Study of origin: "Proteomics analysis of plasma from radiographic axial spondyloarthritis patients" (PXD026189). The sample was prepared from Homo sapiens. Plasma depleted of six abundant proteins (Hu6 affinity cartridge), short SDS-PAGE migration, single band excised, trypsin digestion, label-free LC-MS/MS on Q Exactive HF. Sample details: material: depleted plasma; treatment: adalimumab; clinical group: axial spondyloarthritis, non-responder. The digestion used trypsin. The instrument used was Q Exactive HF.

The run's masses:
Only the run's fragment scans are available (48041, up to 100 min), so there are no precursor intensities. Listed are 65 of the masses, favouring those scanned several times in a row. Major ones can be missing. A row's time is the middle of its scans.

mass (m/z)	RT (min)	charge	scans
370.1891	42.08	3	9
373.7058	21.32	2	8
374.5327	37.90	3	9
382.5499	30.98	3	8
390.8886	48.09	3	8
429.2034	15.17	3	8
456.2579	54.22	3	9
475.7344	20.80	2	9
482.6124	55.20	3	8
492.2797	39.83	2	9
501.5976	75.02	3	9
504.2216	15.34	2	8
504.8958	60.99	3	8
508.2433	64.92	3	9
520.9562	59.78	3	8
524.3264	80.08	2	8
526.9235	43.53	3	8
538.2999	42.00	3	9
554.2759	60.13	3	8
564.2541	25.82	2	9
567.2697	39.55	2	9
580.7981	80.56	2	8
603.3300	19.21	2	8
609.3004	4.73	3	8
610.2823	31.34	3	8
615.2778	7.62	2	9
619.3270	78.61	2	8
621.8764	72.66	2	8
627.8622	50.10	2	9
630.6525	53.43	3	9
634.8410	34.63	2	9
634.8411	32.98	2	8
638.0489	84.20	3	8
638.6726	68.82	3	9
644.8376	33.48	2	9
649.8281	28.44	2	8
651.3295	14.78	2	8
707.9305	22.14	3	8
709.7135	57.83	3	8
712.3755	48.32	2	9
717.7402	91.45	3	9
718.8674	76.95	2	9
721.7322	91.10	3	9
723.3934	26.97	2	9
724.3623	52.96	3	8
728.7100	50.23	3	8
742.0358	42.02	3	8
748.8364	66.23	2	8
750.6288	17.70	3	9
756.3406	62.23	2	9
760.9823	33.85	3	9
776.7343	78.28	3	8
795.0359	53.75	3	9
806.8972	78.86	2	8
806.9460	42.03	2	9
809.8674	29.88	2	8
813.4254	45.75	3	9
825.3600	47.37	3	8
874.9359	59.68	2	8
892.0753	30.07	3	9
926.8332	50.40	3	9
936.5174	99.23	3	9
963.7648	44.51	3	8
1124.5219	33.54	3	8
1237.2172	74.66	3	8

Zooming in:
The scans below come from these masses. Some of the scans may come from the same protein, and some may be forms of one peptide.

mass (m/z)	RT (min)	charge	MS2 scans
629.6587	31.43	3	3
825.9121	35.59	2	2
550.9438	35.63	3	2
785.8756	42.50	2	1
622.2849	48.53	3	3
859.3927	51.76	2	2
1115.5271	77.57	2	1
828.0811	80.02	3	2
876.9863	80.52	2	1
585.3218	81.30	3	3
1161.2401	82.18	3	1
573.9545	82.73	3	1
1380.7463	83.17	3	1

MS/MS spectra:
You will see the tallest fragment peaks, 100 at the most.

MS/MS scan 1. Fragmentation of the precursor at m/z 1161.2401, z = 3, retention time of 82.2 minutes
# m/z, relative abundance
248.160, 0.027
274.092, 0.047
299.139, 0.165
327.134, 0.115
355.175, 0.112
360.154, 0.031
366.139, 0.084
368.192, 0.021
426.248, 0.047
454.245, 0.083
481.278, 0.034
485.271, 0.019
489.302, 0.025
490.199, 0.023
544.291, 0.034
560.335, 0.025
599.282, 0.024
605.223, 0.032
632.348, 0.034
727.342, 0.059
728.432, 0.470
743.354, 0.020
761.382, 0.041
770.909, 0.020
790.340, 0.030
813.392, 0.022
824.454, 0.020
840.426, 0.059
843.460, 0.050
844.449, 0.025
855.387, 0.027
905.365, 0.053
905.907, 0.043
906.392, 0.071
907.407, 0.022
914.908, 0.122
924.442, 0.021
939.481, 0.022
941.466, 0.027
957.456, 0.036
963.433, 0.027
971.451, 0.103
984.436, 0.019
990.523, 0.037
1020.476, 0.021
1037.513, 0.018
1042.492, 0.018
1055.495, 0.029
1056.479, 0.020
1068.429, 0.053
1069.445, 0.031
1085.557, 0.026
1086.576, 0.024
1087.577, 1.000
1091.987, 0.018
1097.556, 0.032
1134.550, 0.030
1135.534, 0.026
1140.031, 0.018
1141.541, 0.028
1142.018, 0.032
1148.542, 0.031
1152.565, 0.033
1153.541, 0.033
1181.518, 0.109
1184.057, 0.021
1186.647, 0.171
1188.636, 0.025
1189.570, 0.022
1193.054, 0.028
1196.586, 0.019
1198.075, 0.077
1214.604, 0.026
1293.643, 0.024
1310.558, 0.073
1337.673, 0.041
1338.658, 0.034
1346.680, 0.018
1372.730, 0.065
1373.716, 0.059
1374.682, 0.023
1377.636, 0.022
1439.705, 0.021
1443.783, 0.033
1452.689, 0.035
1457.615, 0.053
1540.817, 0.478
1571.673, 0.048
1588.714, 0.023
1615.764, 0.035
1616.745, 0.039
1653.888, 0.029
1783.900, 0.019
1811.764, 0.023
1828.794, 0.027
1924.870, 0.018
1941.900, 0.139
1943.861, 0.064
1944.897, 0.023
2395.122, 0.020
Identified fragments: y_2 248.160, y_4 489.302, y_5 560.335, y_7 728.432, y_8 843.460, y_9 990.523, y_10 1087.577, y_10^2+ 544.291, y_11 1186.647, y_12 1372.730, y_13 1443.783, y_14 1540.817, y_14^2+ 770.909, y_15 1653.888, y_19^2+ 1086.576, y_23^2+ 1346.680, b_2 327.134, b_3 490.199, b_4 605.223, b_6 790.340, b_7 905.365, b_8 1068.429, b_9 1181.518, b_10 1310.558, b_11 1457.615, b_12 1571.673, b_14 1828.794, b_14^2+ 914.908, b_15 1941.900, b_15^2+ 971.451, b_17^2+ 1055.495, b_18^2+ 1148.542, b_19 2395.122, b_19^2+ 1198.075, b_22^2+ 1377.636, y_23-H2O^2+ 1337.673, b_14-NH3 1811.764, b_14-H2O^2+ 905.907, b_14-NH3^2+ 906.392, b_15-NH3 1924.870, b_18-NH3^2+ 1140.031, b_19-NH3^2+ 1189.570, b_24-H2O^2+ 1452.689, a_2 299.139, internal PAW 355.175, internal PFD 360.154, internal PAAQ 368.192, internal PAWV 454.245, internal PAAQI 481.278, internal NKEI 485.271, internal PFDPAA 599.282
Best match: YYYDGKDYIEFNKEIPAWVPFDPAAQITK (confident, 99%)
Protein: Zinc-alpha-2-glycoprotein (AZGP1, P25311)

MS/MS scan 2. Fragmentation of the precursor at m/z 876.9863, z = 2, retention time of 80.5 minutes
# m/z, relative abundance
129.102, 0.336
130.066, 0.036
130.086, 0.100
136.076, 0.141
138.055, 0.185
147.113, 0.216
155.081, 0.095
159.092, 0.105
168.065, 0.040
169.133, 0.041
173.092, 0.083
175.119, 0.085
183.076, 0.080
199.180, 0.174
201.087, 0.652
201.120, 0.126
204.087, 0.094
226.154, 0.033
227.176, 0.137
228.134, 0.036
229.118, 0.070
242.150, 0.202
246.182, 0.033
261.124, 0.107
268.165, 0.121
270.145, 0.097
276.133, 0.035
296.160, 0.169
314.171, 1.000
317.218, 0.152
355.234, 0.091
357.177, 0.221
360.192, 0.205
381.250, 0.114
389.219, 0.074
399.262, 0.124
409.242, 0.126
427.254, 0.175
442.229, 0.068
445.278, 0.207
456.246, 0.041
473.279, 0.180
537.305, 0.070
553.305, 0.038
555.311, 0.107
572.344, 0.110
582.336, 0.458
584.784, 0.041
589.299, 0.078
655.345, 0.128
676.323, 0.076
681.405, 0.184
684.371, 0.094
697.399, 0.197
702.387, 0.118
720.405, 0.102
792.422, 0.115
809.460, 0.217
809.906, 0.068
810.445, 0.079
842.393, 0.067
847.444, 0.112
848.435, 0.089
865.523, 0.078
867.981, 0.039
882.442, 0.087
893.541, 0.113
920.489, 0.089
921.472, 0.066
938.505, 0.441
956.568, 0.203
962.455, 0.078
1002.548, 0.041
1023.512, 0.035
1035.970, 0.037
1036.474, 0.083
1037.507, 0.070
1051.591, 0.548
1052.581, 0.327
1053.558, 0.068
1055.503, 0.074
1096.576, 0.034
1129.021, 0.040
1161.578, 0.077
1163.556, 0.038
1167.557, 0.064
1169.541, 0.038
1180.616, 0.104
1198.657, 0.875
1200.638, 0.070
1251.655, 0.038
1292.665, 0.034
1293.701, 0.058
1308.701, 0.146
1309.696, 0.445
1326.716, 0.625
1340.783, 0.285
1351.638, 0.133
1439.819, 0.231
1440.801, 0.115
Identified fragments: y_1 147.113, y_3 317.218, y_4 445.278, y_5 582.336, y_6 681.405, y_7 809.460, y_8 938.505, y_9 1051.591, y_10 1198.657, y_11 1326.716, y_12^2+ 720.405, b_2 201.087, b_3 314.171, b_4 427.254, b_5 555.311, b_6 702.387, b_11 1308.701, y_1-H2O 129.102, y_1-NH3 130.086, y_8-H2O 920.489, y_8-NH3 921.472, y_11-NH3 1309.696, y_11-NH3^2+ 655.345, b_2-H2O 183.076, b_3-H2O 296.160, b_4-H2O 409.242, b_5-H2O 537.305, b_6-H2O 684.371, a_2 173.092, a_4 399.262, precursor-H2O^2+ 867.981, internal LI-CO 199.180, internal LI 227.176, internal QV 228.134, internal IQ 242.150, internal QF 276.133, internal LIQ 355.234, internal EQV 357.177, internal IQF 389.219
Best match: EALIQFLEQVHQGIK (confident, 99%)
Protein: Carboxypeptidase N catalytic chain (CPN1, P15169)

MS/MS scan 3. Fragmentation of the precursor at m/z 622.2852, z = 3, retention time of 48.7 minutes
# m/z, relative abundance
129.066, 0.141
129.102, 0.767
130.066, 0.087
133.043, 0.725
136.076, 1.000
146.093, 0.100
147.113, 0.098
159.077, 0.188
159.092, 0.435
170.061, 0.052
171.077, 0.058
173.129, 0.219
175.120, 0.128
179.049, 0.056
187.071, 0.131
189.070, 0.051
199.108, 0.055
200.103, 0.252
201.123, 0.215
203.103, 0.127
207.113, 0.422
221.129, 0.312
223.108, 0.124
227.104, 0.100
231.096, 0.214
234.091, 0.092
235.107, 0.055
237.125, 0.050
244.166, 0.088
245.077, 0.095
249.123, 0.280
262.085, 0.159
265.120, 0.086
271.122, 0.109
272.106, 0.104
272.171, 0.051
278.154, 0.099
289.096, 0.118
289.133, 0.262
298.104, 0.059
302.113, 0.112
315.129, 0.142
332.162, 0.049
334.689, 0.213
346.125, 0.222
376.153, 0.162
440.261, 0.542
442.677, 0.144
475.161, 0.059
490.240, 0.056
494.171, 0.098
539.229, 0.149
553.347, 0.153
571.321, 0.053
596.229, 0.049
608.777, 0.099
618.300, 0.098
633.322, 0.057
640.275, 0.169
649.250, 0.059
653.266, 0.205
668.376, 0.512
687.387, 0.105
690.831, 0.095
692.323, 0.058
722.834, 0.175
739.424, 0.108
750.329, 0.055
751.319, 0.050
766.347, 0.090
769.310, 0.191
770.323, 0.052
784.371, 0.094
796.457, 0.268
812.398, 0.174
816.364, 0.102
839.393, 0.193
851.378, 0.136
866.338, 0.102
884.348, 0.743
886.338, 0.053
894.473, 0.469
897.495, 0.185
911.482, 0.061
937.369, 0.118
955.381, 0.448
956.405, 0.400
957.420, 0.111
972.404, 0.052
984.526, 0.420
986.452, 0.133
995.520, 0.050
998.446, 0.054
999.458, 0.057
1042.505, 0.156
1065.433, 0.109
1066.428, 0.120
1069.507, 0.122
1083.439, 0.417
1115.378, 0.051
Identified fragments: y_1 175.120, y_4 490.240, y_5 618.300, y_9 1069.507, y_10^2+ 608.777, y_12^2+ 722.834, b_2 235.107, y_7-H2O 851.378, y_12-CH4SO^2+ 690.831, a_2 207.113, Y immonium 136.076, W immonium 159.092
Best match: AYWDIM[+15.9949]ISNHQNSNR (doubtful, 35%) or GHGATNDLTFTEEVDMK (doubtful, 30%)
Protein: Serum amyloid A-4 protein (SAA4, P35542), if the peptide is right

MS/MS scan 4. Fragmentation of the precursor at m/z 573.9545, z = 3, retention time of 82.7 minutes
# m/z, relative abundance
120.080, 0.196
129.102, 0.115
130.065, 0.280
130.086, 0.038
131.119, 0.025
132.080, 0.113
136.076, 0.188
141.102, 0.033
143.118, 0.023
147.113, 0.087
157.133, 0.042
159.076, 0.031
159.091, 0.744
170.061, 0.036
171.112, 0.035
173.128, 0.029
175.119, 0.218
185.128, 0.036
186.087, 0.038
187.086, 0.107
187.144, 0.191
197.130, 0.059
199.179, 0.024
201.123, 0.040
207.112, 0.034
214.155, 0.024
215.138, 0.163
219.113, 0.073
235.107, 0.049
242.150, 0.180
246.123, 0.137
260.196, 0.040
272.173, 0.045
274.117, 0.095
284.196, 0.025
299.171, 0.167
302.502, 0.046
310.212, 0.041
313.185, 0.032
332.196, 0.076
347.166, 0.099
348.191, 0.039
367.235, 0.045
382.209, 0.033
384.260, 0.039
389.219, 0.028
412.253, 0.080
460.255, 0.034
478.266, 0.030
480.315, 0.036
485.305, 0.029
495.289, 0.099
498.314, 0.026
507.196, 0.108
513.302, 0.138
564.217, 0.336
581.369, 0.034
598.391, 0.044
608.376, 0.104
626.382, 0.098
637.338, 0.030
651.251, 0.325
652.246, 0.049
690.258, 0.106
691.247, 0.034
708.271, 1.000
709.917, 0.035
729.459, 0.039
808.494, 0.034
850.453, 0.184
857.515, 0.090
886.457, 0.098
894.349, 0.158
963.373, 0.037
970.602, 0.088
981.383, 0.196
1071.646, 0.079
Identified fragments: y_1 175.119, y_3 347.166, y_4 507.196, y_5 564.217, y_6 651.251, y_7 708.271, y_8 894.349, y_9 981.383, b_2 215.138, b_5 513.302, b_6 626.382, y_7-H2O 690.258, y_7-NH3 691.247, y_9-H2O 963.373, b_2-H2O 197.130, b_3-H2O 310.212, b_5-H2O 495.289, b_6-H2O 608.376, b_8-H2O 808.494, a_2 187.144, a_5 485.305, a_6 598.391, internal GI-CO 143.118, internal GI 171.112, internal IS-CO 173.128, internal QG 186.087, internal IS 201.123, internal LQ-CO 214.155, internal LQ 242.150, internal SW-CO 246.123, internal SW 274.117, internal GII 284.196, internal LQG 299.171, internal LQGI 412.253, W immonium 159.091
Best match: LTLQGIISWGSGC[+57.0215]GDR (confident, 99%)
Protein: Coagulation factor XII (F12, P00748)

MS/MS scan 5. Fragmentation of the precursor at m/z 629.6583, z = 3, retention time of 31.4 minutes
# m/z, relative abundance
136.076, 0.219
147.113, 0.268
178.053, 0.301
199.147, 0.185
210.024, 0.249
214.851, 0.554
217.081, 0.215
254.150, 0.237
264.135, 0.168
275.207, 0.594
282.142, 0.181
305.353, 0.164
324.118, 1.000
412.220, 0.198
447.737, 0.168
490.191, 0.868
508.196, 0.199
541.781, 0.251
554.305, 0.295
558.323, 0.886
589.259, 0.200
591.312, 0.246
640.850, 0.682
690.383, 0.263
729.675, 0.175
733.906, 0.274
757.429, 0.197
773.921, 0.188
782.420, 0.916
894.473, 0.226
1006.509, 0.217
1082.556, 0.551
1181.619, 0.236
Identified fragments: y_1 147.113, y_2 275.207, y_5 558.323, y_7 757.429, y_8 894.473, y_8^2+ 447.737, y_10 1082.556, y_10^2+ 541.781, y_11 1181.619, y_11^2+ 591.312, y_12^2+ 640.850, y_13^2+ 690.383, y_14^2+ 733.906, y_15^2+ 782.420, y_16^3+ 554.305, b_3 324.118, b_5 508.196, y_15-NH3^2+ 773.921, b_5-H2O 490.191, b_6-H2O 589.259, internal PPS-H2O 264.135, internal PPS 282.142, internal PGEK 412.220
Best match: [-17.0265]-QDPPSVVVTSHQAPGEKK (confident, 99%)
Protein: Zinc-alpha-2-glycoprotein (AZGP1, P25311)

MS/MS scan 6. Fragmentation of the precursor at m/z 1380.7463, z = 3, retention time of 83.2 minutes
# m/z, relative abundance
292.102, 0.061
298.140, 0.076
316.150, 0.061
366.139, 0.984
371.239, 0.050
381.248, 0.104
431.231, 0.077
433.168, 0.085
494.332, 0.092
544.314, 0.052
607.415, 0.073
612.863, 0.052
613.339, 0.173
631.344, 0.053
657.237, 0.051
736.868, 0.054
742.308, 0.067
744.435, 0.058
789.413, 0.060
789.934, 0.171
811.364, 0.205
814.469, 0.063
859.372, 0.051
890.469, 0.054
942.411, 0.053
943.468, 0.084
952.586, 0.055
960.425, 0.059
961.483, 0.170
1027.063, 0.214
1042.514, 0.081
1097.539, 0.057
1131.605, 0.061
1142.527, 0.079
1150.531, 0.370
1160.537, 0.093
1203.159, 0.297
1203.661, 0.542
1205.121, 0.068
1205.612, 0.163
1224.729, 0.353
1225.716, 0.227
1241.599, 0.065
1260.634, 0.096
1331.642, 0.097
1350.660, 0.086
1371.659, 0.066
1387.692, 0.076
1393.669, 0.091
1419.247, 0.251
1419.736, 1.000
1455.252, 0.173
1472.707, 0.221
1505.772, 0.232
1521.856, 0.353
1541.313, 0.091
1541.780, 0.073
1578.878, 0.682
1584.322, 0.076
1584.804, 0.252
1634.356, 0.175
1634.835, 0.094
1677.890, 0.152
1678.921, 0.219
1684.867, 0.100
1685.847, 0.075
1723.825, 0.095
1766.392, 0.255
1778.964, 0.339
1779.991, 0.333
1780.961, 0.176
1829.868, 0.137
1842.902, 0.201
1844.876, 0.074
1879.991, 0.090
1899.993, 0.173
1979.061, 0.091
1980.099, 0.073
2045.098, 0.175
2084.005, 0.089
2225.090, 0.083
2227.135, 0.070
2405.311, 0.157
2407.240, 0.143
Identified fragments: y_10 1225.716, y_15 1678.921, y_16 1779.991, y_18 1980.099, y_22^2+ 1203.661, y_26^2+ 1419.736, y_27^2+ 1455.252, y_28^2+ 1505.772, y_29^2+ 1541.313, y_30^2+ 1584.804, y_31^2+ 1634.356, y_32^2+ 1684.867, y_33^2+ 1766.392, y_36^2+ 1899.993, b_5 494.332, b_6 607.415, b_9-H2O 952.586, internal PAE 298.140, internal LLPG 381.248, internal PGIY 431.231, internal PGYD 433.168, internal PGIYTV 631.344
Best match: LLLPGIYTVSATAPGYDPETVTVTVGPAEPTLVN[+0.9840]FHLKR selected as M+2 (fairly confident, 85%)
Protein: Carboxypeptidase N catalytic chain (CPN1, P15169)

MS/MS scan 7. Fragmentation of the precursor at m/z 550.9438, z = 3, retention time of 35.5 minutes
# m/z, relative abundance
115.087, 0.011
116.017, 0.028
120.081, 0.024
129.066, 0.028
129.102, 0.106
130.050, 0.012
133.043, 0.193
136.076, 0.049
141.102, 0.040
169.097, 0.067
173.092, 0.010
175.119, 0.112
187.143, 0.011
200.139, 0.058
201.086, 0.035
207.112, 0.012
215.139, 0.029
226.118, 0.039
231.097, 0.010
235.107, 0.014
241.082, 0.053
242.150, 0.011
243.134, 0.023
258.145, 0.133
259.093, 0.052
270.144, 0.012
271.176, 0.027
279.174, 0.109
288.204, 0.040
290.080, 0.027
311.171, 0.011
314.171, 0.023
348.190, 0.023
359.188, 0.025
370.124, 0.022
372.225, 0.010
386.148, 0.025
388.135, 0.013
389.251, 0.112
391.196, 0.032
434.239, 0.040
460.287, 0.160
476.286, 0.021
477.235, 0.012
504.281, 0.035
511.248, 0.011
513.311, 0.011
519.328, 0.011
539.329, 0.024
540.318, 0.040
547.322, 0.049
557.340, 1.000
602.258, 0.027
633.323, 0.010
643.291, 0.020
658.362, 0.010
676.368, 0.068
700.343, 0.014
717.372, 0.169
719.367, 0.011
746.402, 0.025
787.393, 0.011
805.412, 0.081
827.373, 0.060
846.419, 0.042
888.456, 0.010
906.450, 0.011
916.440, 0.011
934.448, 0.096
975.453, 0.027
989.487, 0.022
Identified fragments: y_1 175.119, y_2 288.204, y_3 389.251, y_4 460.287, y_5 557.340, y_5^2+ 279.174, y_6 717.372, y_6^2+ 359.188, y_7 846.419, y_8 975.453, b_2 200.139, b_3 271.176, b_4 434.239, b_5 547.322, b_6 676.368, b_7 805.412, b_8 934.448, y_3-NH3 372.225, y_5-H2O 539.329, y_5-NH3 540.318, y_6-NH3 700.343, b_6-H2O 658.362, b_7-H2O 787.393, b_8-H2O 916.440, a_5 519.328, a_8 906.450, internal PA-CO 141.102, internal PA 169.097, internal AT 173.092, internal TL-CO 187.143, internal AY-CO 207.112, internal TL 215.139, internal EE-CO 231.097, internal AY 235.107, internal EE-H2O 241.082, internal LE 243.134, internal EE 259.093, internal PAT 270.144, internal EC[+57.0215] 290.080, internal AYL 348.190, internal EEE-H2O 370.124, internal EEE 388.135, internal KAYL 476.286, internal AYLE 477.235, C(cam) immonium 133.043, Y immonium 136.076
Best match: AKAYLEEEC[+57.0215]PATLR (confident, 99%)
Protein: Zinc-alpha-2-glycoprotein (AZGP1, P25311)

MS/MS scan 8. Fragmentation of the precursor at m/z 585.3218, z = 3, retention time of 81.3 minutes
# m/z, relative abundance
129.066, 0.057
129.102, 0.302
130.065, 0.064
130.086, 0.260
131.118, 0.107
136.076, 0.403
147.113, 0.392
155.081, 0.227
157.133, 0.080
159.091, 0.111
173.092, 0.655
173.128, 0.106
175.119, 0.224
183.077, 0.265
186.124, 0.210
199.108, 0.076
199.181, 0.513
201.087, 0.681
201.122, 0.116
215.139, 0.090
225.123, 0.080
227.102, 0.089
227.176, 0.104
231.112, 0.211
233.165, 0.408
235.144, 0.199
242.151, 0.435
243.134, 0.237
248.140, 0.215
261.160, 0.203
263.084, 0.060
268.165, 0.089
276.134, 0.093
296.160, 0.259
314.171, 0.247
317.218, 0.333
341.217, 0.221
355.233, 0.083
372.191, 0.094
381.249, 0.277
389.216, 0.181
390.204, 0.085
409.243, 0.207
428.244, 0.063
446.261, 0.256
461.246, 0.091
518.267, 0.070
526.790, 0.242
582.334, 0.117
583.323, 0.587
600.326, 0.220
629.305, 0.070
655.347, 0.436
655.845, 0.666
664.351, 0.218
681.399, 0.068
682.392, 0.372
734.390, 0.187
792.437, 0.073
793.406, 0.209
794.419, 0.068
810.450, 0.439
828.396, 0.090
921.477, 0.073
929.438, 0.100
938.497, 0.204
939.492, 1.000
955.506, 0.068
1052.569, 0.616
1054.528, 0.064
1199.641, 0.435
Relative to scan 2, the neutral mass is about 0.99 Da heavier. Shared peaks include that scan's b_2, b_3, y_1 and y_3. Moved by the same mass: scan 2's y_4 to 446.261, y_5 to 583.323, y_6 to 682.392, y_7 to 810.450, y_8 to 939.492.
Identified fragments: y_1 147.113, y_3 317.218, y_4 446.261, y_5 583.323, y_6 682.392, y_7 810.450, y_8 939.492, y_9 1052.569, y_9^2+ 526.790, y_10 1199.641, y_10^2+ 600.326, y_11^2+ 664.351, b_2 201.087, b_3 314.171, y_1-H2O 129.102, y_1-NH3 130.086, y_8-H2O 921.477, y_8-H2O^2+ 461.246, y_11-H2O^2+ 655.347, y_11-NH3^2+ 655.845, b_2-H2O 183.077, b_3-H2O 296.160, b_4-H2O 409.243, a_2 173.092, internal LI-CO 199.181, internal LE-CO 215.139, internal LE-H2O 225.123, internal LI 227.176, internal FL-CO 233.165, internal IQ 242.151, internal LE 243.134, internal QF-CO 248.140, internal FL 261.160, internal QF 276.134, internal LIQ 355.233, internal FLE-H2O 372.191, internal IQF 389.216, internal FLE 390.204
Best match: EALIQFLEQVHQ[+0.9840]GIK (confident, 99%)
Protein: Carboxypeptidase N catalytic chain (CPN1, P15169)

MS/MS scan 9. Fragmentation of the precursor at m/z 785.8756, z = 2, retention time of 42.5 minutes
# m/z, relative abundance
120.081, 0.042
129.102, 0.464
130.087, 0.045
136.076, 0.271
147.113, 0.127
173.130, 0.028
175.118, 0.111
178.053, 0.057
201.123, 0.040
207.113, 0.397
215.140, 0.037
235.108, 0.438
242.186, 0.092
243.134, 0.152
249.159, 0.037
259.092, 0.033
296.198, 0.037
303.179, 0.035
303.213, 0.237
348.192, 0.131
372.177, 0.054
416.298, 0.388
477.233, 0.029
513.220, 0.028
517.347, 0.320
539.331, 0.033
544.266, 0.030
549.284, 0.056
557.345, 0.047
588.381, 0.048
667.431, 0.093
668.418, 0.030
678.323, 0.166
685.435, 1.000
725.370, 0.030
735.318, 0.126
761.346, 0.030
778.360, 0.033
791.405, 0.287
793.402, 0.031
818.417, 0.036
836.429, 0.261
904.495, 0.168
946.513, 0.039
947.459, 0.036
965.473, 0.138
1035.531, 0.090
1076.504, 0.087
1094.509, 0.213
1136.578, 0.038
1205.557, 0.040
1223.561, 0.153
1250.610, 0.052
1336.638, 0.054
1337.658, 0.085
Identified fragments: y_1 147.113, y_2 303.213, y_3 416.298, y_4 517.347, y_5 588.381, y_6 685.435, y_7 836.429, y_8 965.473, y_9 1094.509, y_10 1223.561, y_11 1336.638, b_2 235.108, b_3 348.192, b_4 477.233, b_6 735.318, y_1-H2O 129.102, y_1-NH3 130.087, y_6-H2O 667.431, y_7-H2O 818.417, y_8-H2O 947.459, y_9-H2O 1076.504, y_10-H2O 1205.557, a_2 207.113, internal TL 215.140, internal LE 243.134, internal EE 259.092, internal LEE 372.177, internal PATLR 539.331, Y immonium 136.076
Best match: AYLEEEC[+47.9847]PATLRK (fairly confident, 90%)
Protein: Zinc-alpha-2-glycoprotein (AZGP1, P25311)

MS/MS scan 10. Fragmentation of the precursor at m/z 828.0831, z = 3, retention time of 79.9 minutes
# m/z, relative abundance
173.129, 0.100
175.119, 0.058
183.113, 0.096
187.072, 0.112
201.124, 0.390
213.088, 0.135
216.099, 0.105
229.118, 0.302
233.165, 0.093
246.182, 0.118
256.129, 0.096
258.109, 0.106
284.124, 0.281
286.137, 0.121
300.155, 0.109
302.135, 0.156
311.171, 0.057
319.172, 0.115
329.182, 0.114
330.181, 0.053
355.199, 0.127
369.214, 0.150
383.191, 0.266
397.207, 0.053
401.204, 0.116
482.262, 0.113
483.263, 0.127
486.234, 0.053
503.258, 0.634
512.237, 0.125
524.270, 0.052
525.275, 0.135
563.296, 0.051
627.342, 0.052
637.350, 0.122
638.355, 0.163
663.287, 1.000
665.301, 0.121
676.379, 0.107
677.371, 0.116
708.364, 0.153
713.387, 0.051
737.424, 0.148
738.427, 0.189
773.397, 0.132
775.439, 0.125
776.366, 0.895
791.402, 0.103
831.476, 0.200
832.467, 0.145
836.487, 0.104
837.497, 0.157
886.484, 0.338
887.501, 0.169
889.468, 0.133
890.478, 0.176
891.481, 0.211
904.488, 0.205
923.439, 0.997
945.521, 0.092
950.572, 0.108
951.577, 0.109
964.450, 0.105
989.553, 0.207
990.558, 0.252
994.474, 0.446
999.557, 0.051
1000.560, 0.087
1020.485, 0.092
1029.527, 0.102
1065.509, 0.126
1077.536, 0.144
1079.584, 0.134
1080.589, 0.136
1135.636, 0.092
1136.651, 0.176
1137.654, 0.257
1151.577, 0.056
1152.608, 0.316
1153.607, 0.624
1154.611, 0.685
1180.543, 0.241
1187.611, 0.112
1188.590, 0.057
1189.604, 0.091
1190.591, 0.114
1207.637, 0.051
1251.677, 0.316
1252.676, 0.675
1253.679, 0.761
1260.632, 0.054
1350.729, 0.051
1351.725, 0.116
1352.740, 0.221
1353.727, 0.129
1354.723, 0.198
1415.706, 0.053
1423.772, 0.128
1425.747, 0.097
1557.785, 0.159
Identified fragments: y_1 175.119, y_8 890.478, y_9 989.553, y_9 13C 990.558
Best match: EWGPGLPSQAQDGAVVTATRQASR (doubtful, 35%)

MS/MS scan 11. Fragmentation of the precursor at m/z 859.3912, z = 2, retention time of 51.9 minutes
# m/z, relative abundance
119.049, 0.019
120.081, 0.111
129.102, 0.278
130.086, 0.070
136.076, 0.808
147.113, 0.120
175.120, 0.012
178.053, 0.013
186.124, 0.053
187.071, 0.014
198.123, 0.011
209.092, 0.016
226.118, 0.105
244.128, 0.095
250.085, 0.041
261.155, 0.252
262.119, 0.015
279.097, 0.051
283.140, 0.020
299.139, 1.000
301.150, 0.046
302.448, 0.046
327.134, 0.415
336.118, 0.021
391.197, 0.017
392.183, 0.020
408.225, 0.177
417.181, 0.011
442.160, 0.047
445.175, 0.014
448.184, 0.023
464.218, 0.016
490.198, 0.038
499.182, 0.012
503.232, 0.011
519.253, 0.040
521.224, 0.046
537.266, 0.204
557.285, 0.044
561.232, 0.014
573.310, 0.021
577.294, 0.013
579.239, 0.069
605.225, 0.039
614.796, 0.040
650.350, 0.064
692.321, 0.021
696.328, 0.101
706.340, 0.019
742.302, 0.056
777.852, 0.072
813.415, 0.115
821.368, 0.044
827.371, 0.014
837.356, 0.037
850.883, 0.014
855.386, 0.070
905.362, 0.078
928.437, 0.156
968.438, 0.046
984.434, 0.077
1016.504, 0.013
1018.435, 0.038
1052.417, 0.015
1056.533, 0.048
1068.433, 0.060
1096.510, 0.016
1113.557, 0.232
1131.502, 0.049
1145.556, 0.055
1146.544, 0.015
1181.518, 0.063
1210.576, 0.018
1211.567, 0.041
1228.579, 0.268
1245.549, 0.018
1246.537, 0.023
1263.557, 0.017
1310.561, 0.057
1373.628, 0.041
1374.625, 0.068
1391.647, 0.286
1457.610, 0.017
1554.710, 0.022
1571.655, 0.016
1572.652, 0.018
Against scan 1, the neutral mass is about 1763.93 Da lighter. Shared peaks include scan 1's b_3, b_4, b_7, b_8, b_9, b_10, b_11 and b_12.
Identified fragments: y_1 147.113, y_2 261.155, y_3 408.225, y_4 537.266, y_5 650.350, y_6 813.415, y_7 928.437, y_8 1056.533, y_9 1113.557, y_9^2+ 557.285, y_10 1228.579, y_10^2+ 614.796, y_11 1391.647, y_11^2+ 696.328, y_12 1554.710, y_12^2+ 777.852, b_2 327.134, b_3 490.198, b_4 605.225, b_7 905.362, b_8 1068.433, b_9 1181.518, b_10 1310.561, b_11 1457.610, b_12 1571.655, y_1-H2O 129.102, y_1-NH3 130.086, y_2-NH3 244.128, y_3-NH3 391.197, y_4-H2O 519.253, y_10-H2O 1210.576, y_10-NH3 1211.567, y_11-H2O 1373.628, y_11-NH3 1374.625, a_2 299.139, precursor-NH3^2+ 850.883, internal GK 186.124, internal FN 262.119, internal YD 279.097, internal DGK 301.150, internal YDG 336.118, internal DYI 392.183, internal YYD 442.160, internal YYDG 499.182, internal DYIE 521.224, F immonium 120.081, Y immonium 136.076, b_12 13C 1572.652
Best match: YYYDGKDYIEFNK (confident, 99%)
Protein: Zinc-alpha-2-glycoprotein (AZGP1, P25311)

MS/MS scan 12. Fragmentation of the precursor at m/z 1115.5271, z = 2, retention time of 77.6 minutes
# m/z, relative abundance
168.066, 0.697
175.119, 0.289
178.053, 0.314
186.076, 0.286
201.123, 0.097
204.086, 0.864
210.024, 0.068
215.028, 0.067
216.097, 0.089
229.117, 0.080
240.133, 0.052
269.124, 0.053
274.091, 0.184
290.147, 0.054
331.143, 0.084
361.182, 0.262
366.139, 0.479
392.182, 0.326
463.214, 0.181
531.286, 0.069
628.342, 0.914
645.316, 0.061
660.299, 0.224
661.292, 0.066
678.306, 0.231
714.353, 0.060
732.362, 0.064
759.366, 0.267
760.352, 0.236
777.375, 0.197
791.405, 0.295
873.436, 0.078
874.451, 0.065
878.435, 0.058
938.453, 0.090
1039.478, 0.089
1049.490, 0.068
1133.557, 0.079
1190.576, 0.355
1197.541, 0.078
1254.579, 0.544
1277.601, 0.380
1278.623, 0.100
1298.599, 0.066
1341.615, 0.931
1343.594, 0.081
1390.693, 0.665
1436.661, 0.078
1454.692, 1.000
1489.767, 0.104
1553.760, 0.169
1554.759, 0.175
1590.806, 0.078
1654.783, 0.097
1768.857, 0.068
Identified fragments: y_1 175.119, y_2 290.147, y_3 361.182, y_5 531.286, y_6 628.342, y_7 791.405, b_2 229.117, b_3 392.182, b_4 463.214, a_2 201.123, internal GGT 216.097
Best match: DLYANN[+0.9840]VLSGGTTMYPGIADR selected as M+1 (tentative, 50%) or DLYAN[+0.9840]NVLSGGTTMYPGIADR selected as M+1 (doubtful, 35%)
Protein: Actin, aortic smooth muscle (ACTA2, P62736) (or a close relative)

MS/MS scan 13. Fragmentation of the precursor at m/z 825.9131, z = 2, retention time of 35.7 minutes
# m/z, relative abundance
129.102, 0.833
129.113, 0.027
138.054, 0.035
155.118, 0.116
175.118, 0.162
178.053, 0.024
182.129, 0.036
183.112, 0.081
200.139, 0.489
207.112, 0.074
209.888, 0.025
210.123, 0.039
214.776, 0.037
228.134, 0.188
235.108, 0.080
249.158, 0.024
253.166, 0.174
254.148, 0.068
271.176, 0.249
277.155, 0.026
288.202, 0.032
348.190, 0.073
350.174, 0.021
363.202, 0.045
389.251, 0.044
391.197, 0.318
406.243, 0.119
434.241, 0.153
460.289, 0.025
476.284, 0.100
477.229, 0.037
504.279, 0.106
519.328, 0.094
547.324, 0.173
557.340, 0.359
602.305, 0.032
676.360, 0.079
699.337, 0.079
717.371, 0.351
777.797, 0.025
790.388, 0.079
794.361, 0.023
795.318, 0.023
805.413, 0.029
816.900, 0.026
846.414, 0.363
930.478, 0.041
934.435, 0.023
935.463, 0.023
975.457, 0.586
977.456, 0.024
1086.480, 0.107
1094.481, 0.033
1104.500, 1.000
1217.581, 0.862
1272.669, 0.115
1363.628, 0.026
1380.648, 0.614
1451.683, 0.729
The same neutral mass as scan 7, at another charge and at about the same time. Recurring here: that scan's y_1, y_2, y_3, y_4, y_5, y_6, y_7 and y_8.
Identified fragments: y_1 175.118, y_2 288.202, y_3 389.251, y_4 460.289, y_5 557.340, y_6 717.371, y_7 846.414, y_8 975.457, y_9 1104.500, y_10 1217.581, y_11 1380.648, y_12 1451.683, y_13^2+ 790.388, b_2 200.139, b_3 271.176, b_4 434.241, b_5 547.324, b_6 676.360, b_7 805.413, b_9 1094.481, b_12 1363.628, y_9-H2O 1086.480, b_2-H2O 182.129, b_2-NH3 183.112, b_3-H2O 253.166, b_3-NH3 254.148, a_4 406.243, a_5 519.328, precursor-H2O^2+ 816.900, internal AY-CO 207.112, internal AY 235.108, internal YL-CO 249.158, internal YL 277.155, internal AYL 348.190, internal KAY 363.202, internal KAYL 476.284, R immonium 129.113
Best match: AKAYLEEEC[+57.0215]PATLR (confident, 99%)
Protein: Zinc-alpha-2-glycoprotein (AZGP1, P25311)

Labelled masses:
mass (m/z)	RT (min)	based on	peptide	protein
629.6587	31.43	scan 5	[-17.0265]-QDPPSVVVTSHQAPGEKK	AZGP1
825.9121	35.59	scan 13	AKAYLEEEC[+57.0215]PATLR	AZGP1
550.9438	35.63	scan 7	AKAYLEEEC[+57.0215]PATLR	AZGP1
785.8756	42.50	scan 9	AYLEEEC[+47.9847]PATLRK	AZGP1
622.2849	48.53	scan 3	AYWDIM[+15.9949]ISNHQNSNR (only a guess)	SAA4, if the peptide is right
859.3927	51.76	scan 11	YYYDGKDYIEFNK	AZGP1
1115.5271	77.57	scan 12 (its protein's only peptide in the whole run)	DLYANN[+0.9840]VLSGGTTMYPGIADR selected as M+1 (uncertain)	ACTA2 (or a close relative) (rests on one peptide)
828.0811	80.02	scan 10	EWGPGLPSQAQDGAVVTATRQASR (only a guess)	-
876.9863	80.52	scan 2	EALIQFLEQVHQGIK	CPN1
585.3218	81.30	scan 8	EALIQFLEQVHQ[+0.9840]GIK	CPN1
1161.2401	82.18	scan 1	YYYDGKDYIEFNKEIPAWVPFDPAAQITK	AZGP1
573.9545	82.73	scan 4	LTLQGIISWGSGC[+57.0215]GDR	F12
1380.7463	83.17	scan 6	LLLPGIYTVSATAPGYDPETVTVTVGPAEPTLVN[+0.9840]FHLKR selected as M+2	CPN1

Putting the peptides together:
- Scans 1, 5, 7, 9, 11 and 13: 5 peptides of Zinc-alpha-2-glycoprotein (AZGP1, P25311). These scans cover residues 137-165, 178-192 and 204-221 of its 298 residues.
- Scans 2, 6 and 8: 2 peptides of Carboxypeptidase N catalytic chain (CPN1, P15169). These scans cover residues 329-343 and 379-417 of its 458 residues.